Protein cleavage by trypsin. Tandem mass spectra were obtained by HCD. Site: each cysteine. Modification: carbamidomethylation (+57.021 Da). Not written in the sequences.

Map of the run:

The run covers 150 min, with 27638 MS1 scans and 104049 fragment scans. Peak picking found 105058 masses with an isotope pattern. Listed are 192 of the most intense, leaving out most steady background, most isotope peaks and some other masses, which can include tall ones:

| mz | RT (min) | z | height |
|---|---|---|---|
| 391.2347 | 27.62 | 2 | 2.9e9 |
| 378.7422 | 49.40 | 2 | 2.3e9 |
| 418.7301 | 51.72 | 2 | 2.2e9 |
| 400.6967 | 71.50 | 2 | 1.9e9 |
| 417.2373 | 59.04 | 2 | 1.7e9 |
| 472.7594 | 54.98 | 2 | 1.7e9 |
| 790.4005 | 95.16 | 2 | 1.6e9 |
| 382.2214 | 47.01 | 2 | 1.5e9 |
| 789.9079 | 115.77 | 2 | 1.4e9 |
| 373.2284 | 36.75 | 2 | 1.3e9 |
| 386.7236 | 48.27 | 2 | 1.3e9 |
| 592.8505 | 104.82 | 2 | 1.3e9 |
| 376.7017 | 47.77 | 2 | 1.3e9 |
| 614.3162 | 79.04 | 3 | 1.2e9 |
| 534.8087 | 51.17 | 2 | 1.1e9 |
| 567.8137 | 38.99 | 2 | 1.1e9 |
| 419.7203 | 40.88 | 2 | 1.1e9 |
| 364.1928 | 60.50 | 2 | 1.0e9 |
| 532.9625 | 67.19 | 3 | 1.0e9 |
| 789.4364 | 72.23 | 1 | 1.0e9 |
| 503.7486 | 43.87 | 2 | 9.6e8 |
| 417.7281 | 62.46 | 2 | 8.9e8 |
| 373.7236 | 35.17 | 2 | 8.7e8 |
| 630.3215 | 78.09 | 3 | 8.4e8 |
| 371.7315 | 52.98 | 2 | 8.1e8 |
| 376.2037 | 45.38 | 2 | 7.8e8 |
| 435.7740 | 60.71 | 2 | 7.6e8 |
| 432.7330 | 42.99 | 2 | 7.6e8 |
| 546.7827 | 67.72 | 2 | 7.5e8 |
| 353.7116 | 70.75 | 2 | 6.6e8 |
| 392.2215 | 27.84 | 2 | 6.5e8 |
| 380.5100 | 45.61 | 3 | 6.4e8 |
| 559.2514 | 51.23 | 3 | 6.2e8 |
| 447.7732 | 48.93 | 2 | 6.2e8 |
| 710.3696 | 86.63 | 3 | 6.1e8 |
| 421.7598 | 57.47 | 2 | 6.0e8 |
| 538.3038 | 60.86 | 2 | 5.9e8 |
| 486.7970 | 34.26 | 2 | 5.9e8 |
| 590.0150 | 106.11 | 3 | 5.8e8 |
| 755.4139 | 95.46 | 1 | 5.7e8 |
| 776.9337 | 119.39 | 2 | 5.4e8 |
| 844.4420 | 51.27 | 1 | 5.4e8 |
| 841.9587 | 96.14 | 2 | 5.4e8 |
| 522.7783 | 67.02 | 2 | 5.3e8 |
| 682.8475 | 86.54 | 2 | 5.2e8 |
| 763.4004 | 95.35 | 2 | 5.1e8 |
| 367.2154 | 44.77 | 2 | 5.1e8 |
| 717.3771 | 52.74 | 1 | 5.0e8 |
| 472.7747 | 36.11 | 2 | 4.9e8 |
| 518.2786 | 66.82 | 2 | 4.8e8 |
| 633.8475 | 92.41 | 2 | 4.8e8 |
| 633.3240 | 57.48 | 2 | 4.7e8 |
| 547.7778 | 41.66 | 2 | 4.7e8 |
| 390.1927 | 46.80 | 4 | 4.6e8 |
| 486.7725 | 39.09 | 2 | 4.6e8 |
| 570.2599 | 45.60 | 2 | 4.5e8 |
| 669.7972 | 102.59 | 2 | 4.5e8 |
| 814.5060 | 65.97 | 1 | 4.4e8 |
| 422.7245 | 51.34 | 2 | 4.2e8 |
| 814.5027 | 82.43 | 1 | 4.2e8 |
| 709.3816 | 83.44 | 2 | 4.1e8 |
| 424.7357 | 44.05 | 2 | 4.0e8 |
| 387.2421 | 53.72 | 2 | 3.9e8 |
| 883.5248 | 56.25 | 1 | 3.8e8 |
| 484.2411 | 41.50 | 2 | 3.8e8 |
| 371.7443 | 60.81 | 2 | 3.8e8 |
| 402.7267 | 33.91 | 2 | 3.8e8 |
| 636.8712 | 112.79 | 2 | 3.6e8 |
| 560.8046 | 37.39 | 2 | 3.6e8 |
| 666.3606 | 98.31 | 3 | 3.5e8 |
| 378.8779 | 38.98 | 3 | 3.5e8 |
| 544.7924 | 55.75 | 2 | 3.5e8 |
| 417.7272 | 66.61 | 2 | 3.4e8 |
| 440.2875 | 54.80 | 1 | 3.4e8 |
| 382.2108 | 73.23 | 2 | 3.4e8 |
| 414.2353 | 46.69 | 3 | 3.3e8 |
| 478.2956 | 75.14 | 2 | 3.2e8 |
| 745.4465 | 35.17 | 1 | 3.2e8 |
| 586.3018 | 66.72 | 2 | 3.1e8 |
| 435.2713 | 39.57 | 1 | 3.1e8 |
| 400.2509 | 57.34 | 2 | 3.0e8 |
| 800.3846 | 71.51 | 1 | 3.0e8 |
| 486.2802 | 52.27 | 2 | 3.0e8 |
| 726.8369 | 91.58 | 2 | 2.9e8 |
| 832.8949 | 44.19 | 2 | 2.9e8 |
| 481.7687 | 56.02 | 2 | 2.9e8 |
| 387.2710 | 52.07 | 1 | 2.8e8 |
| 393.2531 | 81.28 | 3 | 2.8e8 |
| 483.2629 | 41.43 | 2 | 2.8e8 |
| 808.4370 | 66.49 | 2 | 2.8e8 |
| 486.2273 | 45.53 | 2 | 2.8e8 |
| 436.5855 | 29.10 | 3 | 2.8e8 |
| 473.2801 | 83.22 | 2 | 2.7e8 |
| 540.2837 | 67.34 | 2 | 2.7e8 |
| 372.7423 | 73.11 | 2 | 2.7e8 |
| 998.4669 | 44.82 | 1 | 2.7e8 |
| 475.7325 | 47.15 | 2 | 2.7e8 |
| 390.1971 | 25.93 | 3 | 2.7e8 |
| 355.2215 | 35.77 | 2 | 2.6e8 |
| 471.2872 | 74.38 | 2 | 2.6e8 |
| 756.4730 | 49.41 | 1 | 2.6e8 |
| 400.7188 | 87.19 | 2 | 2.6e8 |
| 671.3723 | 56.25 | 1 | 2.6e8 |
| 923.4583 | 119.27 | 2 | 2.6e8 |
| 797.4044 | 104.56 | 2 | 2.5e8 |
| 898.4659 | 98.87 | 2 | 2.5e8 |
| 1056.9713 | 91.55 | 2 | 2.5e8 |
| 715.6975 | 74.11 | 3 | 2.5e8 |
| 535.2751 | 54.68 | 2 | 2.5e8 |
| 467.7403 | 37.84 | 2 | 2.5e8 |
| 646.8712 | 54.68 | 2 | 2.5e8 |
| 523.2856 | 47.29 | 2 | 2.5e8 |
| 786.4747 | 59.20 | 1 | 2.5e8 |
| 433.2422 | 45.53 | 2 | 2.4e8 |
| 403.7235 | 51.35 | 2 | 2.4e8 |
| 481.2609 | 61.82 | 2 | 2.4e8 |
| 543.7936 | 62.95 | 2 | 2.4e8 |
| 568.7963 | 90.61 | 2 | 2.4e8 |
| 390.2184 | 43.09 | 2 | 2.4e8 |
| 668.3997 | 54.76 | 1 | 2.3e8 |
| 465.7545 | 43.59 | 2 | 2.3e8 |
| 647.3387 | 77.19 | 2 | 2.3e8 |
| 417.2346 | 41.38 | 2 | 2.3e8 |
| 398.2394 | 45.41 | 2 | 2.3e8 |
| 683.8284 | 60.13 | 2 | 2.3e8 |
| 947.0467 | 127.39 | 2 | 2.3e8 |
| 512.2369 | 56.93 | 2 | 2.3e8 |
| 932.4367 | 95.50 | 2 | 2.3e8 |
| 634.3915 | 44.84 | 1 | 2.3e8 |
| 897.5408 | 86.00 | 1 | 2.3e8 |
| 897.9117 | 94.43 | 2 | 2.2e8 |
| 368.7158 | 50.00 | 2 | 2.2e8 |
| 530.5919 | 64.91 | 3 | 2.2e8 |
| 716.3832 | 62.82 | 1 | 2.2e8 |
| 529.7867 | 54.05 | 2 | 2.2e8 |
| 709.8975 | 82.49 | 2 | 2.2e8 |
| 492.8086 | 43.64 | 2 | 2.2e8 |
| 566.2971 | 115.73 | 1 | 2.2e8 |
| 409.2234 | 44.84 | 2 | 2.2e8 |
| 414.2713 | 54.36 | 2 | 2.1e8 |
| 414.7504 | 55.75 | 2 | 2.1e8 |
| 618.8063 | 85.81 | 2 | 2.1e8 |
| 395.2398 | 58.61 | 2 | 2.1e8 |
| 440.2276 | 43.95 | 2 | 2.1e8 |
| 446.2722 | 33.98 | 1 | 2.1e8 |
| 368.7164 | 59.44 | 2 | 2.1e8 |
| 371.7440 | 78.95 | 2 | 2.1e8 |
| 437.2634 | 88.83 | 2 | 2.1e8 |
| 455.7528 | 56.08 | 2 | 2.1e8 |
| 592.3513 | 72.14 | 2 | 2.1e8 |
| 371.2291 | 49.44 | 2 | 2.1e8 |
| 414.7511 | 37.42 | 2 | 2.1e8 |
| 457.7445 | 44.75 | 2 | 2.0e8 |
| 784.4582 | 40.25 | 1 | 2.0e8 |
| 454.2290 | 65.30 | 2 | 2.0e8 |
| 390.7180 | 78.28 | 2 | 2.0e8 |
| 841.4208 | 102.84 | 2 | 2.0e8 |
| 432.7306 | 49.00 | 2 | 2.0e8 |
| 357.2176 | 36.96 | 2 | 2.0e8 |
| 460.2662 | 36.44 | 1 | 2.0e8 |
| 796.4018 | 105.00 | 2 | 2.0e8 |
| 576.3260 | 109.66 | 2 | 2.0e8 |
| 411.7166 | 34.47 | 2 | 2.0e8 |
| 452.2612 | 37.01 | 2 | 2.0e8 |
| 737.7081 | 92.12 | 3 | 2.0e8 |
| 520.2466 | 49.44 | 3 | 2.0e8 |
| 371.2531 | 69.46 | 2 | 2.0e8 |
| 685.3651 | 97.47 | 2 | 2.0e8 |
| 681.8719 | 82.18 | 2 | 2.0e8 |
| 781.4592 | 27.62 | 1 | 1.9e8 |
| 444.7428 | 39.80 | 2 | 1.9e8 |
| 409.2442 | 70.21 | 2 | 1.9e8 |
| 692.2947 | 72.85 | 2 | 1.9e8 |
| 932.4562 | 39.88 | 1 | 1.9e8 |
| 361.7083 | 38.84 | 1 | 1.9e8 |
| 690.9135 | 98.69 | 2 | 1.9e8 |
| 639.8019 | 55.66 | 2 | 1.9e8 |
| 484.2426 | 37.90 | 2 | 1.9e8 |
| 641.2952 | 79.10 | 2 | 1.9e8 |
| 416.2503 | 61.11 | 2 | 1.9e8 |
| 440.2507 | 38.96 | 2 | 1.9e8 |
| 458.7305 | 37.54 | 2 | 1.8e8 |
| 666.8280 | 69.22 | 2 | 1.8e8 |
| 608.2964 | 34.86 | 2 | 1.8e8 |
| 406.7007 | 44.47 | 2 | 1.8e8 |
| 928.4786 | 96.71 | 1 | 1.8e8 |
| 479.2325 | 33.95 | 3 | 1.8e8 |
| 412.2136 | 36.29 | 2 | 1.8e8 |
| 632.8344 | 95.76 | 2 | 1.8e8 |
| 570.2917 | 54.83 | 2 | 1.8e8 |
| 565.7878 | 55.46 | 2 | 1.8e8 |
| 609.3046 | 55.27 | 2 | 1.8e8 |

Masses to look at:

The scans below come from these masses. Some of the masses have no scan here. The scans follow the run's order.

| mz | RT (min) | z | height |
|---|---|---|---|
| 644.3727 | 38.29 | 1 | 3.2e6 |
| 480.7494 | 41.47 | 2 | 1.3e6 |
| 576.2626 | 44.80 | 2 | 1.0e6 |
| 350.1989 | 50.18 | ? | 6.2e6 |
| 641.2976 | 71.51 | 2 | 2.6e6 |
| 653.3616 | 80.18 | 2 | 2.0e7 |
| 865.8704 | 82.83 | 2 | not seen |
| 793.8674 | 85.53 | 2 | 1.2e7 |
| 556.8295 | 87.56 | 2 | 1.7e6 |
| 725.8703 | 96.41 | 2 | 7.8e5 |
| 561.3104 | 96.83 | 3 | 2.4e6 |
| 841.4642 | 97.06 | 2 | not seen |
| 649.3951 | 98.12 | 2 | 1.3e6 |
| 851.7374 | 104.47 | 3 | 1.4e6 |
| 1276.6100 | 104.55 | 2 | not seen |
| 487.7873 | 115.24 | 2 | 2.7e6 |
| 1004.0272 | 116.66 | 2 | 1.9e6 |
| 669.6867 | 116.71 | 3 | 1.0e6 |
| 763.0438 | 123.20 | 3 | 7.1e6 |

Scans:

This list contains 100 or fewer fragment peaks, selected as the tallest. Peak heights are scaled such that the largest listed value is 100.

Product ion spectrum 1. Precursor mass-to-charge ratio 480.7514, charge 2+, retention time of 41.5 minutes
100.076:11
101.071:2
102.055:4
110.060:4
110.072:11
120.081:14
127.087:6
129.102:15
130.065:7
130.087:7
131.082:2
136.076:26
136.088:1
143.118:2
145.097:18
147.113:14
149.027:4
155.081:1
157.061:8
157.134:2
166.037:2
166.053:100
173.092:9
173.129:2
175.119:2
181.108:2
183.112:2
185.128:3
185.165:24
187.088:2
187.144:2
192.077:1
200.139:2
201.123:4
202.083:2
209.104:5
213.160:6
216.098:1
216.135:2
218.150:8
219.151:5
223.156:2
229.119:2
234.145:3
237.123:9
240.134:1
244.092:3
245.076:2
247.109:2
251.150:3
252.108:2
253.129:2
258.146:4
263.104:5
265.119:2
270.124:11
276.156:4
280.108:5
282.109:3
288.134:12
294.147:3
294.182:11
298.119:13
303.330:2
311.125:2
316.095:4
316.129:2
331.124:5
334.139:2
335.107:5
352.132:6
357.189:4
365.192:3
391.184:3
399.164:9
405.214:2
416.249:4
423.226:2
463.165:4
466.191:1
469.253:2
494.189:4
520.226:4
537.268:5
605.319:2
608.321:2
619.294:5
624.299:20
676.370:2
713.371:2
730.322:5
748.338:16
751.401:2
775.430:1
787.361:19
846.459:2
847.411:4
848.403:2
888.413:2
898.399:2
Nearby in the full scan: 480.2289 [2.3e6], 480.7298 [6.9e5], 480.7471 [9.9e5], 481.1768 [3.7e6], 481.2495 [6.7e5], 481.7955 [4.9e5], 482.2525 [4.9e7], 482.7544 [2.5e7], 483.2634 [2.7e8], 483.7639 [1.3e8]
Peak assignments: 147.113 y1 +K; 276.156 y2 +E; 391.184 y3 +D; 520.226 y4 +E; 619.294 y5 +V; 748.338 y6 +E; 847.411 y7 +V; 213.160 b2 +LV; 129.102 y1-H2O; 130.087 y1-NH3; 258.146 y2-H2O; 730.322 y6-H2O; 185.165 a2; 102.055 Imm-E
Matches:
1) LVEVEDEK (probable)

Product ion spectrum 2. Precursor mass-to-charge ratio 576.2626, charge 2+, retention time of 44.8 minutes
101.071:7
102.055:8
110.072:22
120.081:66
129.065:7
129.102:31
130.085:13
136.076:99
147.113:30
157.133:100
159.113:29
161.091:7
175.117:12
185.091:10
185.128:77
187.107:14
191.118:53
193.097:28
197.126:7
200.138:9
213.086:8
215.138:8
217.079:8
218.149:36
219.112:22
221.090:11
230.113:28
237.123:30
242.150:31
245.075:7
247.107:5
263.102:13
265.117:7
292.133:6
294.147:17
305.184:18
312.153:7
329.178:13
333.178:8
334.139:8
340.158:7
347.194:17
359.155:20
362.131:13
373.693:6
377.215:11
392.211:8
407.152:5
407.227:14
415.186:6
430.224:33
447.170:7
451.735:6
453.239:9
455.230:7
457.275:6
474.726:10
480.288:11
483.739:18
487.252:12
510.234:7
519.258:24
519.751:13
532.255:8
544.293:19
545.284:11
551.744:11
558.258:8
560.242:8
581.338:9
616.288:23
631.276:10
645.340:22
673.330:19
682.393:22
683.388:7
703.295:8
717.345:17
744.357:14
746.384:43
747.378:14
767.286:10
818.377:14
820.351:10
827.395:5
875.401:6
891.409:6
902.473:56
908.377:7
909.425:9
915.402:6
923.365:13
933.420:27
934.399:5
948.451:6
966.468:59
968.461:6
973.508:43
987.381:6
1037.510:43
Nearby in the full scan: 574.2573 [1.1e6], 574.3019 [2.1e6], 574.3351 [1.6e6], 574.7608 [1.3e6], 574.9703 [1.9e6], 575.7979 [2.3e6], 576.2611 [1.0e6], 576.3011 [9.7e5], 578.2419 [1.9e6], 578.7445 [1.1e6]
Peak assignments: 147.113 y1 +K; 218.149 y2 +A; 333.178 y3 +D; 430.224 y4 +P; 616.288 y6 +GE; 717.345 y7 +T; 818.377 y8 +T; 933.420 y9 +D; 219.112 b2 +AF; 334.139 b3 +D; 129.102 y1-H2O; 130.085 y1-NH3; 200.138 y2-H2O; 915.402 y9-H2O; 191.118 a2; 102.055 Imm-E; 120.081 Imm-F
Matches:
1) AFDTTGEPDAK (secure)

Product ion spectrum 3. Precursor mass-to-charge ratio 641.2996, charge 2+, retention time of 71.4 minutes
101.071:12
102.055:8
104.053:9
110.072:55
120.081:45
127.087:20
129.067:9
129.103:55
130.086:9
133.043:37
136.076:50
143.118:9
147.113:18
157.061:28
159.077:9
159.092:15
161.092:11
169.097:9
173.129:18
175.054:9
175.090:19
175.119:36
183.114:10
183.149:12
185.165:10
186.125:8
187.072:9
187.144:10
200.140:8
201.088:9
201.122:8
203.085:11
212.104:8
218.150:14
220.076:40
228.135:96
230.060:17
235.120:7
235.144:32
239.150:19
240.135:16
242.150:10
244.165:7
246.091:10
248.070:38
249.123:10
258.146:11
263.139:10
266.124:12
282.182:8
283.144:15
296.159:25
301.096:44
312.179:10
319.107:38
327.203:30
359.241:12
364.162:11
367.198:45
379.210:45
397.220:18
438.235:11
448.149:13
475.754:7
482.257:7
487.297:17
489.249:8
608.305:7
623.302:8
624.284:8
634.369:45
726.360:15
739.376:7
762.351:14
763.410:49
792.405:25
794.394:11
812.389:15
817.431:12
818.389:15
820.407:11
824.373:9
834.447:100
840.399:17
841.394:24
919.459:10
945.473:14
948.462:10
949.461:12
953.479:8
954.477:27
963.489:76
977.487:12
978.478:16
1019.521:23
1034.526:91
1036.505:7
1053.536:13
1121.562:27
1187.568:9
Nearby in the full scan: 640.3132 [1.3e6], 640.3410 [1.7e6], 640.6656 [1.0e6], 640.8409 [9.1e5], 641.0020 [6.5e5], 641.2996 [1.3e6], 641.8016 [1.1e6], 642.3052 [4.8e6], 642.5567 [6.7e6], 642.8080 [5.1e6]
Peak assignments: 175.119 y1 +R; 359.241 y3 +AL; 487.297 y4 +Q; 634.369 y5 +F; 763.410 y6 +E; 834.447 y7 +A; 963.489 y8 +E; 1034.526 y9 +A; 1121.562 y10 +S; 248.070 b2 +CS; 319.107 b3 +A; 448.149 b4 +E; 945.473 y8-H2O; 230.060 b2-H2O; 301.096 b3-H2O; 133.043 a1; 220.076 a2; 101.071 Imm-Q; 102.055 Imm-E; 120.081 Imm-F
Matches:
1) CSAEAEFQALR (secure)

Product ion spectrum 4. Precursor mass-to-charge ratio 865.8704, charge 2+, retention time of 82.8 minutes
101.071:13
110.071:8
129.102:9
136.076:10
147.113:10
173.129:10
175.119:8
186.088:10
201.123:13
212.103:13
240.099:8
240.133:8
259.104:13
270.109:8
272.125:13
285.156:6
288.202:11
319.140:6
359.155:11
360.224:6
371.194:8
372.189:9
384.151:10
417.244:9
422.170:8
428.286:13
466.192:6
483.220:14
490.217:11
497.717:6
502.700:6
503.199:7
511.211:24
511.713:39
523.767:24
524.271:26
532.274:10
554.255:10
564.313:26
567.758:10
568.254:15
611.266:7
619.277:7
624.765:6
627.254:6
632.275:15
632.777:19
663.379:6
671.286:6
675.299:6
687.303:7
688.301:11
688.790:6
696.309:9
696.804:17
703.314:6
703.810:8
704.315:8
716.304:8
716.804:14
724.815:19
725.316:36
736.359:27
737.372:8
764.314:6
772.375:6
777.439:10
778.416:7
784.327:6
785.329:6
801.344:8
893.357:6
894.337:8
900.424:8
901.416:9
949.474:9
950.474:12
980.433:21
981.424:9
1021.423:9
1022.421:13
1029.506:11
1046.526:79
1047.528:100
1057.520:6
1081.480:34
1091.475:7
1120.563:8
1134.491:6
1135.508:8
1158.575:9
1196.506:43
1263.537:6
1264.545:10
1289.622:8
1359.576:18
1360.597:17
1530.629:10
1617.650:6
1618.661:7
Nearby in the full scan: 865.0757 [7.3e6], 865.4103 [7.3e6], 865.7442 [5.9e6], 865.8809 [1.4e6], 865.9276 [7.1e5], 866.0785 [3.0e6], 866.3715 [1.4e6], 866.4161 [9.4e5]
Peak assignments: 175.119 y1 +R; 288.202 y2 +L; 417.244 y3 +E; 532.274 y4 +D; 736.359 y6 +GF; 980.433 y8 +DE; 1081.480 y9 +T; 1196.506 y10 +D; 1359.576 y11 +Y; 1530.629 y13 +GN; 1617.650 y14 +S; 201.123 b2 +IS; 372.189 b4 +GN; 671.286 y11-H2O(2+); 240.133 b3-H2O; 632.275 b6-H2O; 173.129 a2; 259.104 int(SGN); 422.170 int(SGNY); 136.076 Imm-Y; 1618.661 y14 M+1
Matches:
1) ISGNYDTDEGFDELR (probable)

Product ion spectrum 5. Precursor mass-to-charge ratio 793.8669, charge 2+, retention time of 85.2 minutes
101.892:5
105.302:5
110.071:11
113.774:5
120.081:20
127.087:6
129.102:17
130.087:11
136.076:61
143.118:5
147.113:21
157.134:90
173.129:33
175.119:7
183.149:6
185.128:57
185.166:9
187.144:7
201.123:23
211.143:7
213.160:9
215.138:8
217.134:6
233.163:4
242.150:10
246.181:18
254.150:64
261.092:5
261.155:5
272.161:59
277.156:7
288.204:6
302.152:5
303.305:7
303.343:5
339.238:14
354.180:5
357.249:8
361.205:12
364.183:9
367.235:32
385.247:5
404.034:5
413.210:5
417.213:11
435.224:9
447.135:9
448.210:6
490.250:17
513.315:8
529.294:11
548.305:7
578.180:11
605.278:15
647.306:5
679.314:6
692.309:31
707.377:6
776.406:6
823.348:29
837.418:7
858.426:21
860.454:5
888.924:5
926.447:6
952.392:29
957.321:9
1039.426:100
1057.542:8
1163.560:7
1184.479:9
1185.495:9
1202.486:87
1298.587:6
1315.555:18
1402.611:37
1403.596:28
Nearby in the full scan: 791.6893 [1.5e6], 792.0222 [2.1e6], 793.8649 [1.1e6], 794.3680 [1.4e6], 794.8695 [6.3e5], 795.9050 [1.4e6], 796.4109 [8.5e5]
Peak assignments: 147.113 y1 +K; 246.181 y2 +V; 361.205 y3 +D; 490.250 y4 +E; 605.278 y5 +D; 692.309 y6 +S; 823.348 y7 +M; 952.392 y8 +E; 1039.426 y9 +S; 1202.486 y10 +Y; 1402.611 y12 +SL; 185.128 b2 +AI; 272.161 b3 +S; 385.247 b4 +L; 548.305 b5 +Y; 129.102 y1-H2O; 130.087 y1-NH3; 1184.479 y10-H2O; 254.150 b3-H2O; 367.235 b4-H2O; 157.134 a2; 357.249 a4; 173.129 int(IS-CO); 201.123 int(IS); 261.092 int(EM); 277.156 int(LY); 447.135 int(SDED); 136.076 Imm-Y
Matches:
1) AISLYSEMSDEDVK (secure)

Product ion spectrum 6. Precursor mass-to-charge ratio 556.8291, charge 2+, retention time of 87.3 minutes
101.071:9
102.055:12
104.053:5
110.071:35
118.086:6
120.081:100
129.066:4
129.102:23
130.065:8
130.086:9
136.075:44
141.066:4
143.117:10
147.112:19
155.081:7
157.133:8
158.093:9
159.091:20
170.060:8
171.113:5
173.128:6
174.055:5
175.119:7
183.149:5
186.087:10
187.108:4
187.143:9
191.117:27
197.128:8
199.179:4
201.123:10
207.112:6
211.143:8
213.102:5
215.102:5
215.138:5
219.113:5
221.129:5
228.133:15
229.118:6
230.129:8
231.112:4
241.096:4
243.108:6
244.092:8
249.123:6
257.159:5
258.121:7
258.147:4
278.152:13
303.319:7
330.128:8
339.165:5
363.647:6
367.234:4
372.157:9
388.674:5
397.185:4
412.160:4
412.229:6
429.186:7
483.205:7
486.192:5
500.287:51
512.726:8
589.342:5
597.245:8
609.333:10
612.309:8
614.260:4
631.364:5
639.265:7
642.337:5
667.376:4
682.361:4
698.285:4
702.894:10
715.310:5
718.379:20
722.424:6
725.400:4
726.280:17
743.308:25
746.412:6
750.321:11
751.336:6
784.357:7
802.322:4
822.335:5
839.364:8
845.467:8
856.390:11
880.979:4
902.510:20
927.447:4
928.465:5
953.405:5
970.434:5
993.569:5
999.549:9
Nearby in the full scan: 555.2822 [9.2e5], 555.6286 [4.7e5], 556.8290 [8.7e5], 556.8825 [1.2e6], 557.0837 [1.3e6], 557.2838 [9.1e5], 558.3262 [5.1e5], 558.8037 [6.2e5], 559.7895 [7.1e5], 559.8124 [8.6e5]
Peak assignments: 147.112 y1 +K; 278.152 y2 +M; 746.412 y6; 902.510 y8 +GV; 999.549 y9 +P; 500.287 y9(2+); 211.143 b2 +IP; 367.234 b4 +GV; 609.333 b6 +NQ; 722.424 b7 +L; 129.102 y1-H2O; 130.086 y1-NH3; 183.149 a2; 101.071 Imm-Q; 104.053 Imm-M
Matches:
1) IPGVNQLIMK (secure)

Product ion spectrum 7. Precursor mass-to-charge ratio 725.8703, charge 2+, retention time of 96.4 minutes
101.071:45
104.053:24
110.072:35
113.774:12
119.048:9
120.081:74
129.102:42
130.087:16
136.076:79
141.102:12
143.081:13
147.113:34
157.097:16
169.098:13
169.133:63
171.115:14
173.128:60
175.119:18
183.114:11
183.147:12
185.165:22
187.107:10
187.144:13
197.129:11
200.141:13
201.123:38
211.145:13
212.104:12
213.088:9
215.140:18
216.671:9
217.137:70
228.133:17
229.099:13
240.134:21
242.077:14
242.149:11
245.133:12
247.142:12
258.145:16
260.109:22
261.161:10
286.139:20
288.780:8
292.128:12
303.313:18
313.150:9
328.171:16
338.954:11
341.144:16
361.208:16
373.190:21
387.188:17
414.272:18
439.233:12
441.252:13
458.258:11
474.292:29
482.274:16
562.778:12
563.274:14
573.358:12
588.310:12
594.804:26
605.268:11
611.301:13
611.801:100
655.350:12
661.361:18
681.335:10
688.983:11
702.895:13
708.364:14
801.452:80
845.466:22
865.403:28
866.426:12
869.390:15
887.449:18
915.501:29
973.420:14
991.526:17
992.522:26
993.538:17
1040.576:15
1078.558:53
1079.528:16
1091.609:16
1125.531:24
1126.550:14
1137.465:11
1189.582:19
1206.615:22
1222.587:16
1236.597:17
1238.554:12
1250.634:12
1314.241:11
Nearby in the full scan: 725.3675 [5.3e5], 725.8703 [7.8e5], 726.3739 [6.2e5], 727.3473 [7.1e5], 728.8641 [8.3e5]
Peak assignments: 147.113 y1 +K; 361.208 y3 +VD; 474.292 y4 +I; 573.358 y5 +V; 801.452 y7 +PM; 915.501 y8 +N; 1078.558 y9 +Y; 1206.615 y10 +Q; 245.133 b2 +IM; 373.190 b3 +Q; 129.102 y1-H2O; 130.087 y1-NH3; 1189.582 y10-NH3; 594.804 y10-H2O(2+); 217.137 a2; 328.171 int(PMV); 441.252 int(PMVI); 655.350 int(PMVIVD); 101.071 Imm-Q; 104.053 Imm-M; 136.076 Imm-Y
Matches:
1) IMQYNPMVIVDK (probable)

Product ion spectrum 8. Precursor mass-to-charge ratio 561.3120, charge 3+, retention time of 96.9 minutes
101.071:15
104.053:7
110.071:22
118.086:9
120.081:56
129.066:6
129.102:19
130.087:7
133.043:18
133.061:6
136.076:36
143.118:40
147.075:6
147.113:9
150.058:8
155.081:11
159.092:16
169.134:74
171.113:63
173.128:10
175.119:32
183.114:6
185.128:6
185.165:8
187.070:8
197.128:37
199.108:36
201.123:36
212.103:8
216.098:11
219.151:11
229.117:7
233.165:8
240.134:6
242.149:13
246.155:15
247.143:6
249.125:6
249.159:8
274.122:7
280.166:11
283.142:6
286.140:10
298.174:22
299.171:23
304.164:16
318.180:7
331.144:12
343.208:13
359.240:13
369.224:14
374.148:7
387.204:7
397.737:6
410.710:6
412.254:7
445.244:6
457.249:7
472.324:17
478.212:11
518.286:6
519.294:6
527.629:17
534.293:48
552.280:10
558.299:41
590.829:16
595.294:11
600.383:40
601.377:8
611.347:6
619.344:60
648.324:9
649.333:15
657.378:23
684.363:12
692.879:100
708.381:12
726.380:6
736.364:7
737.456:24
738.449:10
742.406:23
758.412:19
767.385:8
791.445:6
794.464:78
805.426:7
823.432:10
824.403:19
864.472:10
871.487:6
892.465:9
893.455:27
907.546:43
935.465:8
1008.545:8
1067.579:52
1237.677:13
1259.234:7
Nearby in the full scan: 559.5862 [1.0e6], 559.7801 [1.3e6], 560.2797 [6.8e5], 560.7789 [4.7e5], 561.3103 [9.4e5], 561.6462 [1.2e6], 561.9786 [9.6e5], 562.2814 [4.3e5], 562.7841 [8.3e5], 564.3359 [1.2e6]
Peak assignments: 175.119 y1 +R; 246.155 y2 +A; 359.240 y3 +I; 472.324 y4 +L; 600.383 y5 +Q; 369.224 y6(2+) +H; 794.464 y7 +G; 397.737 y7(2+); 907.546 y8 +L; 1067.579 y9 +C; 534.293 y9(2+); 590.829 y10(2+) +I; 1237.677 y11 +G; 619.344 y11(2+); 692.879 y12(2+) +F; 742.406 y13(2+) +V; 527.629 y14(3+) +P; 199.108 b2 +TP; 298.174 b3 +V; 445.244 b4 +F; 684.363 y12-NH3(2+); 280.166 b3-H2O; 171.113 a2; 169.134 int(PV-CO); 185.128 int(IA); 197.128 int(PV); 219.151 int(VF-CO); 242.149 int(QL); 247.143 int(VF); 274.122 int(IC); 304.164 int(VFG); 318.180 int(FGI); 331.144 int(GIC); 387.204 int(ICL); 478.212 int(FGIC); 101.071 Imm-Q; 110.071 Imm-H; 120.081 Imm-F; 133.043 Imm-C(cam)
Matches:
1) TPVFGICLGHQLIAR (uncertain)
2) TPVFGICLGHQLLAR (uncertain)
I/L variants: identical fragment masses.

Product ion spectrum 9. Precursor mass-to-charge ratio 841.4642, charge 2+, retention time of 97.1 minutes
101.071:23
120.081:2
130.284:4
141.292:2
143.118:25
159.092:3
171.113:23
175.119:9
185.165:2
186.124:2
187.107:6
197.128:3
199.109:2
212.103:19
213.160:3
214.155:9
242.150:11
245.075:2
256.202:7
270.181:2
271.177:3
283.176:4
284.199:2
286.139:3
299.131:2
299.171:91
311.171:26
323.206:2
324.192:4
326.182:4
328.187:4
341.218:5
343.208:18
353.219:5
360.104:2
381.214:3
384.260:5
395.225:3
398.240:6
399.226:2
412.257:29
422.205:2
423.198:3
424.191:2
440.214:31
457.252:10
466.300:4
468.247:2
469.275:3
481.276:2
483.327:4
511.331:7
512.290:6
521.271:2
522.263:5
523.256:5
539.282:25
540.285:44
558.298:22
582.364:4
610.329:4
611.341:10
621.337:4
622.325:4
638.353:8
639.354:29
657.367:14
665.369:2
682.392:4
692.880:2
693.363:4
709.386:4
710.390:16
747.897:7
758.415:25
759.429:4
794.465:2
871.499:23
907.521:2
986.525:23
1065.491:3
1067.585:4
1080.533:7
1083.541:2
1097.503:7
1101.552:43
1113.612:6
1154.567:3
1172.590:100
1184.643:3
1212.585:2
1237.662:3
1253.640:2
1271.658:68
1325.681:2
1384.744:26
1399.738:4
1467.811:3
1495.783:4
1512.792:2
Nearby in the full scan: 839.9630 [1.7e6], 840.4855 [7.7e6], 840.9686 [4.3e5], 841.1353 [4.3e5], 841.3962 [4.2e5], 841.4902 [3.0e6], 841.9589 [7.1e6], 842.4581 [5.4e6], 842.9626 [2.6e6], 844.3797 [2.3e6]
Peak assignments: 175.119 y1 +R; 794.465 y7; 1067.585 y9 +CL; 1237.662 y11 +GI; 1384.744 y12 +F; 692.880 y12(2+); 199.109 b2 +TP; 710.390 b13-NH3(2+); 171.113 a2; 270.181 a3; 101.071 Imm-Q; 120.081 Imm-F
Matches:
1) TPVFGICLGHQLIAR (uncertain)
2) TPVFGICLGHQLLAR (uncertain)
I/L variants: identical fragment masses.

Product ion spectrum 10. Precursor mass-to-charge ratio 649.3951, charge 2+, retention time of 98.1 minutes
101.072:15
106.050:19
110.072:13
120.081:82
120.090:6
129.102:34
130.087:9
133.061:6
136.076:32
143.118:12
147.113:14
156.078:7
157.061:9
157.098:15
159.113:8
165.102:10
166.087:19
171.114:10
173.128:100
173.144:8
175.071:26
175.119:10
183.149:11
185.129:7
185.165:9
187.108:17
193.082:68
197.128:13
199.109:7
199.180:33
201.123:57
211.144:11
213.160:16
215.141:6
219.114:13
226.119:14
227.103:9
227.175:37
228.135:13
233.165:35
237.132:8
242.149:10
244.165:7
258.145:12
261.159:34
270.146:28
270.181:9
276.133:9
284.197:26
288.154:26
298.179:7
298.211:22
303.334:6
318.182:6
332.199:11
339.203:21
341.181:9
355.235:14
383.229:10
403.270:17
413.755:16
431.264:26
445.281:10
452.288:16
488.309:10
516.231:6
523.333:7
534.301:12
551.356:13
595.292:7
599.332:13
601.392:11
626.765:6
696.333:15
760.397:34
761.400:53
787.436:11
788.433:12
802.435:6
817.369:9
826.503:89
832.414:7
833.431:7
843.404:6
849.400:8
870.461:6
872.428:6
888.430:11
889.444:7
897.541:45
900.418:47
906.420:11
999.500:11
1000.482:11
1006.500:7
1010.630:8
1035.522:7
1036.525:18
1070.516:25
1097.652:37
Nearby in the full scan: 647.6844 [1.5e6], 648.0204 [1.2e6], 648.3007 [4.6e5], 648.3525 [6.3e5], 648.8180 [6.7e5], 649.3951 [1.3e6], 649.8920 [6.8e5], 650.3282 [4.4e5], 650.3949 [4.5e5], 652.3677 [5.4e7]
Peak assignments: 147.113 y1 +K; 488.309 y4 +LVE; 601.392 y5 +I; 826.503 y7 +PQ; 413.755 y7(2+); 897.541 y8 +A; 1010.630 y9 +L; 1097.652 y10 +S; 201.123 b2 +SL; 288.154 b3 +S; 129.102 y1-H2O; 130.087 y1-NH3; 258.145 y2-H2O; 270.146 b3-H2O; 383.229 b4-H2O; 173.128 a2; 339.203 int(PQI); 355.235 int(QIL); 452.288 int(PQIL); 551.356 int(PQILV); 101.072 Imm-Q
Matches:
1) SLSLAPQILVEK (probable)

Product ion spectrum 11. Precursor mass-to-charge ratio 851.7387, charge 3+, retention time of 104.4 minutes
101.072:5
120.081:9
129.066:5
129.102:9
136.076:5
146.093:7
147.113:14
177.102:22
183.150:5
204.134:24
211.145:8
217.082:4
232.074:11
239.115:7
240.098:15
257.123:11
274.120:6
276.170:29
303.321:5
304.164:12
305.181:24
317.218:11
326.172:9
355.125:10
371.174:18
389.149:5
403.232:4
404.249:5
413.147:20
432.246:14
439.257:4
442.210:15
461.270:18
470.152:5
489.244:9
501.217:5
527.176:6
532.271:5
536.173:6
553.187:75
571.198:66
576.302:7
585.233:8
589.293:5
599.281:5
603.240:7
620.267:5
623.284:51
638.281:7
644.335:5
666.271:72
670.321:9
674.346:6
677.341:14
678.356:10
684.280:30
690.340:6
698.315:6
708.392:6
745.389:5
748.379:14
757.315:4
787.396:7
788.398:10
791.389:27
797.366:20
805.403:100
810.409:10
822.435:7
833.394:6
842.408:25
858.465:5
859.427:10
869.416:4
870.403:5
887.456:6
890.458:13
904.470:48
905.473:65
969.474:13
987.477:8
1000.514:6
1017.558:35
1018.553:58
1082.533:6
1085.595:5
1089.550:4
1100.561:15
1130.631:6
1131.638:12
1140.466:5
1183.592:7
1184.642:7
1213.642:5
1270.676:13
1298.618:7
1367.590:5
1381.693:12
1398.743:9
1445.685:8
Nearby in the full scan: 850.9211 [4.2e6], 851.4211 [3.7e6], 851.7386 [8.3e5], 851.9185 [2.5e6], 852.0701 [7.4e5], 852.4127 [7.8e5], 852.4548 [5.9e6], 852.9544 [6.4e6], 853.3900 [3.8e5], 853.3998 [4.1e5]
Peak assignments: 147.113 y1 +K; 403.232 y4 +ANA; 589.293 y6 +AD; 690.340 y7 +T; 791.389 y8 +T; 890.458 y9 +V; 1089.550 y11 +AQ; 833.394 y16(2+); 1082.533 y21(2+); 274.120 b2 +SW; 389.149 b3 +D; 1000.514 b9; 129.102 y1-H2O; 757.315 b7-NH3; 869.416 b8-H2O; 870.403 b8-NH3; 101.072 Imm-Q
Matches:
1) SWDNTGLLIDCSTAQVTTADANAK isolated at M+1 (probable)

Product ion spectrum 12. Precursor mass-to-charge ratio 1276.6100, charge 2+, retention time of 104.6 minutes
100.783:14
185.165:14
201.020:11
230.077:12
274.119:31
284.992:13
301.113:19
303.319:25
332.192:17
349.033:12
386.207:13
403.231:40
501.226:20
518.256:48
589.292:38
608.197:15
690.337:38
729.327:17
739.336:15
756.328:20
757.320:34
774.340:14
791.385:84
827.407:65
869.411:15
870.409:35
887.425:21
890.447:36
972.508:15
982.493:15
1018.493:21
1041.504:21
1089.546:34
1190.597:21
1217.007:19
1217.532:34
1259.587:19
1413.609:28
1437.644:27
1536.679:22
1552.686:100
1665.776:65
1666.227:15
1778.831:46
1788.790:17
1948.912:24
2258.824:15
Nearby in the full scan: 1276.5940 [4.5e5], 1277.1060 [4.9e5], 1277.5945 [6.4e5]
Peak assignments: 332.192 y3 +NAK; 403.231 y4 +A; 518.256 y5 +D; 589.292 y6 +A; 690.337 y7 +T; 791.385 y8 +T; 890.447 y9 +V; 1089.546 y11 +AQ; 1190.597 y12 +T; 1437.644 y14 +CS; 1552.686 y15 +D; 1665.776 y16 +I; 1778.831 y17 +L; 274.119 b2 +SW; 774.340 b7; 887.425 b8 +L; 386.207 y4-NH3; 501.226 y5-NH3; 756.328 b7-H2O; 757.320 b7-NH3; 869.411 b8-H2O; 870.409 b8-NH3; 982.493 b9-H2O; 230.077 int(DN); 301.113 int(DAN)
Matches:
1) SWDNTGLLIDCSTAQVTTADANAK (probable)

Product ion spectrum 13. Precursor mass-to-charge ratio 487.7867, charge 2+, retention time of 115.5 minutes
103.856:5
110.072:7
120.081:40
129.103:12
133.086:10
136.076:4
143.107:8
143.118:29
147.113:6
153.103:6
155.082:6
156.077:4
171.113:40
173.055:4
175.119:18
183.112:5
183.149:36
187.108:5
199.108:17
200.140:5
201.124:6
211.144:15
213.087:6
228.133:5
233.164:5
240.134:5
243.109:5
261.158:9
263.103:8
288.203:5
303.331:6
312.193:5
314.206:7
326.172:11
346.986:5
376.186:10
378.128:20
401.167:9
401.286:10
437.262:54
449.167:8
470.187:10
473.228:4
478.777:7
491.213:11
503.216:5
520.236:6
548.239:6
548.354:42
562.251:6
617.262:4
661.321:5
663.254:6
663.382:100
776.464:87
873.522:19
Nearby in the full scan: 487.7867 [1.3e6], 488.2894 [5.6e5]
Peak assignments: 175.119 y1 +R; 288.203 y2 +L; 401.286 y3 +L; 548.354 y4 +F; 663.382 y5 +D; 776.464 y6 +L; 873.522 y7 +P; 437.262 y7(2+); 199.108 b2 +TP; 312.193 b3 +L; 171.113 a2; 478.777 precursor-H2O(2+); 183.149 int(PL-CO); 211.144 int(PL); 233.164 int(FL-CO); 261.158 int(FL); 263.103 int(DF); 326.172 int(PLD); 376.186 int(LDF); 120.081 Imm-F
Matches:
1) TPLDFLLR (secure)

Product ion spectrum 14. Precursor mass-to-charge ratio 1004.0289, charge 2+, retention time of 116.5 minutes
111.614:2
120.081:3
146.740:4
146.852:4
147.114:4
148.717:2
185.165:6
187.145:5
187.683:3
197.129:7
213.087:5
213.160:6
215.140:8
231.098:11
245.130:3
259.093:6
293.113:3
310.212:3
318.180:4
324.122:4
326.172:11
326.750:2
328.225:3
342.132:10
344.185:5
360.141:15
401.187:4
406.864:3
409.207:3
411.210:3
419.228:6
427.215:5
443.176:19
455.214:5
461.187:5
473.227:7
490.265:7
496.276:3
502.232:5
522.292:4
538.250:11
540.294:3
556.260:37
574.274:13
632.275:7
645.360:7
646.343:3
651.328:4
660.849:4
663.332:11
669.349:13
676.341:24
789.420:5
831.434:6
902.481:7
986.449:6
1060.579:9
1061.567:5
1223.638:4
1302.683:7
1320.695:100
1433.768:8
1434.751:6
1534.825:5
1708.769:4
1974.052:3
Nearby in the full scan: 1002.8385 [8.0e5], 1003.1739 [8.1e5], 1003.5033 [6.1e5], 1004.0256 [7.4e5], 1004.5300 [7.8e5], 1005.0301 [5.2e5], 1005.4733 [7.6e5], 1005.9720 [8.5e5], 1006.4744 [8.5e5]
Peak assignments: 147.114 y1 +K; 318.180 y3 +GN; 419.228 y4 +T; 490.265 y5 +A; 676.341 y6 +W; 789.420 y7 +I; 1060.579 y10 +GTL; 1223.638 y11 +Y; 1320.695 y12 +P; 660.849 y12(2+); 1433.768 y13 +I; 1534.825 y14 +T; 215.140 b2 +IT; 344.185 b3 +E; 473.227 b4 +E; 574.274 b5 +T; 1302.683 y12-H2O; 197.129 b2-H2O; 326.172 b3-H2O; 455.214 b4-H2O; 556.260 b5-H2O; 669.349 b6-H2O; 187.145 a2; 213.087 int(TE-H2O); 231.098 int(TE); 259.093 int(EE); 310.212 int(TLI-H2O); 328.225 int(TLI); 342.132 int(TEE-H2O); 360.141 int(TEE); 461.187 int(TEET); 645.360 int(PYGTLI)
Matches:
1) ITEETIPYGTLIWATGNK (secure)

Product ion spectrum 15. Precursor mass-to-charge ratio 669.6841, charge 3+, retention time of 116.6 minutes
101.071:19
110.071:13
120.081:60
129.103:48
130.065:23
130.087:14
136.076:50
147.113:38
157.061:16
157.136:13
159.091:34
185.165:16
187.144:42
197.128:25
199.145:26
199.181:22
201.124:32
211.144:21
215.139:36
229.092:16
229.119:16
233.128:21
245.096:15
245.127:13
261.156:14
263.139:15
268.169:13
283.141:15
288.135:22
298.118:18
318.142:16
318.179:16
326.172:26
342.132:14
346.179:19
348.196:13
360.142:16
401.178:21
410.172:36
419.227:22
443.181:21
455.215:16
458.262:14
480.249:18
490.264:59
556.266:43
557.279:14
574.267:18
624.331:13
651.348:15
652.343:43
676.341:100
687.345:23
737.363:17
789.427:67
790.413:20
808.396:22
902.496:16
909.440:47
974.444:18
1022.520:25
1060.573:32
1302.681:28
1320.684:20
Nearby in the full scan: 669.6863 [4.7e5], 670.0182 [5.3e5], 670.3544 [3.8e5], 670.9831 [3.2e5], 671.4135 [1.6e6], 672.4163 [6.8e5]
The same neutral mass as scan 14, at another charge and at about the same time. Shared peaks include scan 14's y1, y3, y4, y5, y6, y7, y10 and y12.
Peak assignments: 147.113 y1 +K; 261.156 y2 +N; 318.179 y3 +G; 419.227 y4 +T; 490.264 y5 +A; 676.341 y6 +W; 789.427 y7 +I; 902.496 y8 +L; 1060.573 y10 +GT; 1320.684 y12 +PY; 215.139 b2 +IT; 574.267 b5 +EET; 687.345 b6 +I; 129.103 y1-H2O; 130.087 y1-NH3; 1302.681 y12-H2O; 652.343 y12-NH3(2+); 197.128 b2-H2O; 326.172 b3-H2O; 455.215 b4-H2O; 556.266 b5-H2O; 187.144 a2; 211.144 int(IP); 318.142 int(PYG); 342.132 int(TEE-H2O); 360.142 int(TEE); 136.076 Imm-Y; 159.091 Imm-W
Matches:
1) ITEETIPYGTLIWATGNK (secure)

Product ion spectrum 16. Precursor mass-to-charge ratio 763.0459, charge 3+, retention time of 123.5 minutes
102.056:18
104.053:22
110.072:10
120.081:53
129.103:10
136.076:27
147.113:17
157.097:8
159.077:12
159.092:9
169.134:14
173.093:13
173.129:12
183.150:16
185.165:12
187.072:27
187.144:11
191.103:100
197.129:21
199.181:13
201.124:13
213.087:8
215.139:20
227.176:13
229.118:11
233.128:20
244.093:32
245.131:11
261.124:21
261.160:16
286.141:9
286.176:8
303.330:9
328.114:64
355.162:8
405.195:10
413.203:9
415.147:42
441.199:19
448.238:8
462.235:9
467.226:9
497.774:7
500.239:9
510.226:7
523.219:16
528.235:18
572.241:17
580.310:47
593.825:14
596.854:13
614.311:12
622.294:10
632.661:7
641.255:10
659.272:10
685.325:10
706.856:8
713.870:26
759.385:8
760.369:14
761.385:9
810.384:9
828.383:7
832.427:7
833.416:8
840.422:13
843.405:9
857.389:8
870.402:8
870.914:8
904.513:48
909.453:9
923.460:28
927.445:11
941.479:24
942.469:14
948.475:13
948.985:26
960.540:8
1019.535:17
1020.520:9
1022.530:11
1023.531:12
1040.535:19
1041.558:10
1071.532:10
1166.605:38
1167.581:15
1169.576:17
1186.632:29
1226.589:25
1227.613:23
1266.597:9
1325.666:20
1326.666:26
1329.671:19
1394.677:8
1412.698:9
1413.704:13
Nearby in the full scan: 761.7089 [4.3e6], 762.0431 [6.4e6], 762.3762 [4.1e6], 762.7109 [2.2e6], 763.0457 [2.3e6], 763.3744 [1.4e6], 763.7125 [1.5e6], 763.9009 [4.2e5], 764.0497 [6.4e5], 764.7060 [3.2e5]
Peak assignments: 191.103 y2 +TA; 201.124 b2 +LS; 580.310 b5 +LHE; 840.422 b7 +PY; 941.479 b8 +T; 1040.535 b9 +V; 1169.576 b10 +E; 1226.589 b11 +G; 1325.666 b12 +V; 1412.698 b13 +S; 706.856 b13(2+); 870.402 b16(2+) +PDD; 173.093 y2-H2O; 286.176 y3-H2O; 760.369 y7-H2O; 923.460 b8-H2O; 462.235 b8-H2O(2+); 1022.530 b9-H2O; 1394.677 b13-H2O; 173.129 a2; 286.141 int(VEG); 328.114 int(PDD); 415.147 int(SPDD); 441.199 int(PDDL); 467.226 int(SLHE); 102.056 Imm-E; 104.053 Imm-M; 110.072 Imm-H; 136.076 Imm-Y; 1023.531 b9-H2O M+1; 1326.666 b12 M+1; 1413.704 b13 M+1
Matches:
1) LSLHEPYTVEGVSPDDLMLTA (secure)

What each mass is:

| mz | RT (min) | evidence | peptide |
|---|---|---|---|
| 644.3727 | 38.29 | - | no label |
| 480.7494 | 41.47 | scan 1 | LVEVEDEK |
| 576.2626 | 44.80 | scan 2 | AFDTTGEPDAK |
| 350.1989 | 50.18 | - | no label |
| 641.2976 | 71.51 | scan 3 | CSAEAEFQALR |
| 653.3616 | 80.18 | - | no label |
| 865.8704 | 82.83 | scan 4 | ISGNYDTDEGFDELR |
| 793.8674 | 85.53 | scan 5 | AISLYSEMSDEDVK |
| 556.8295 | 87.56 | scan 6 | IPGVNQLIMK |
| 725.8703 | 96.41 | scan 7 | IMQYNPMVIVDK |
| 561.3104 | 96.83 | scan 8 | TPVFGICLGHQLIAR (I or L uncertain) |
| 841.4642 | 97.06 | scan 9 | TPVFGICLGHQLIAR (I or L uncertain) |
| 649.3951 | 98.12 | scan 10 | SLSLAPQILVEK |
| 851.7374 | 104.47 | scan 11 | SWDNTGLLIDCSTAQVTTADANAK isolated at M+1 |
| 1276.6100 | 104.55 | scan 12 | SWDNTGLLIDCSTAQVTTADANAK |
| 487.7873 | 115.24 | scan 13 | TPLDFLLR |
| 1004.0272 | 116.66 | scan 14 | ITEETIPYGTLIWATGNK |
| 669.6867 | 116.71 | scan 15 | ITEETIPYGTLIWATGNK |
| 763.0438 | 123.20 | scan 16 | LSLHEPYTVEGVSPDDLMLTA |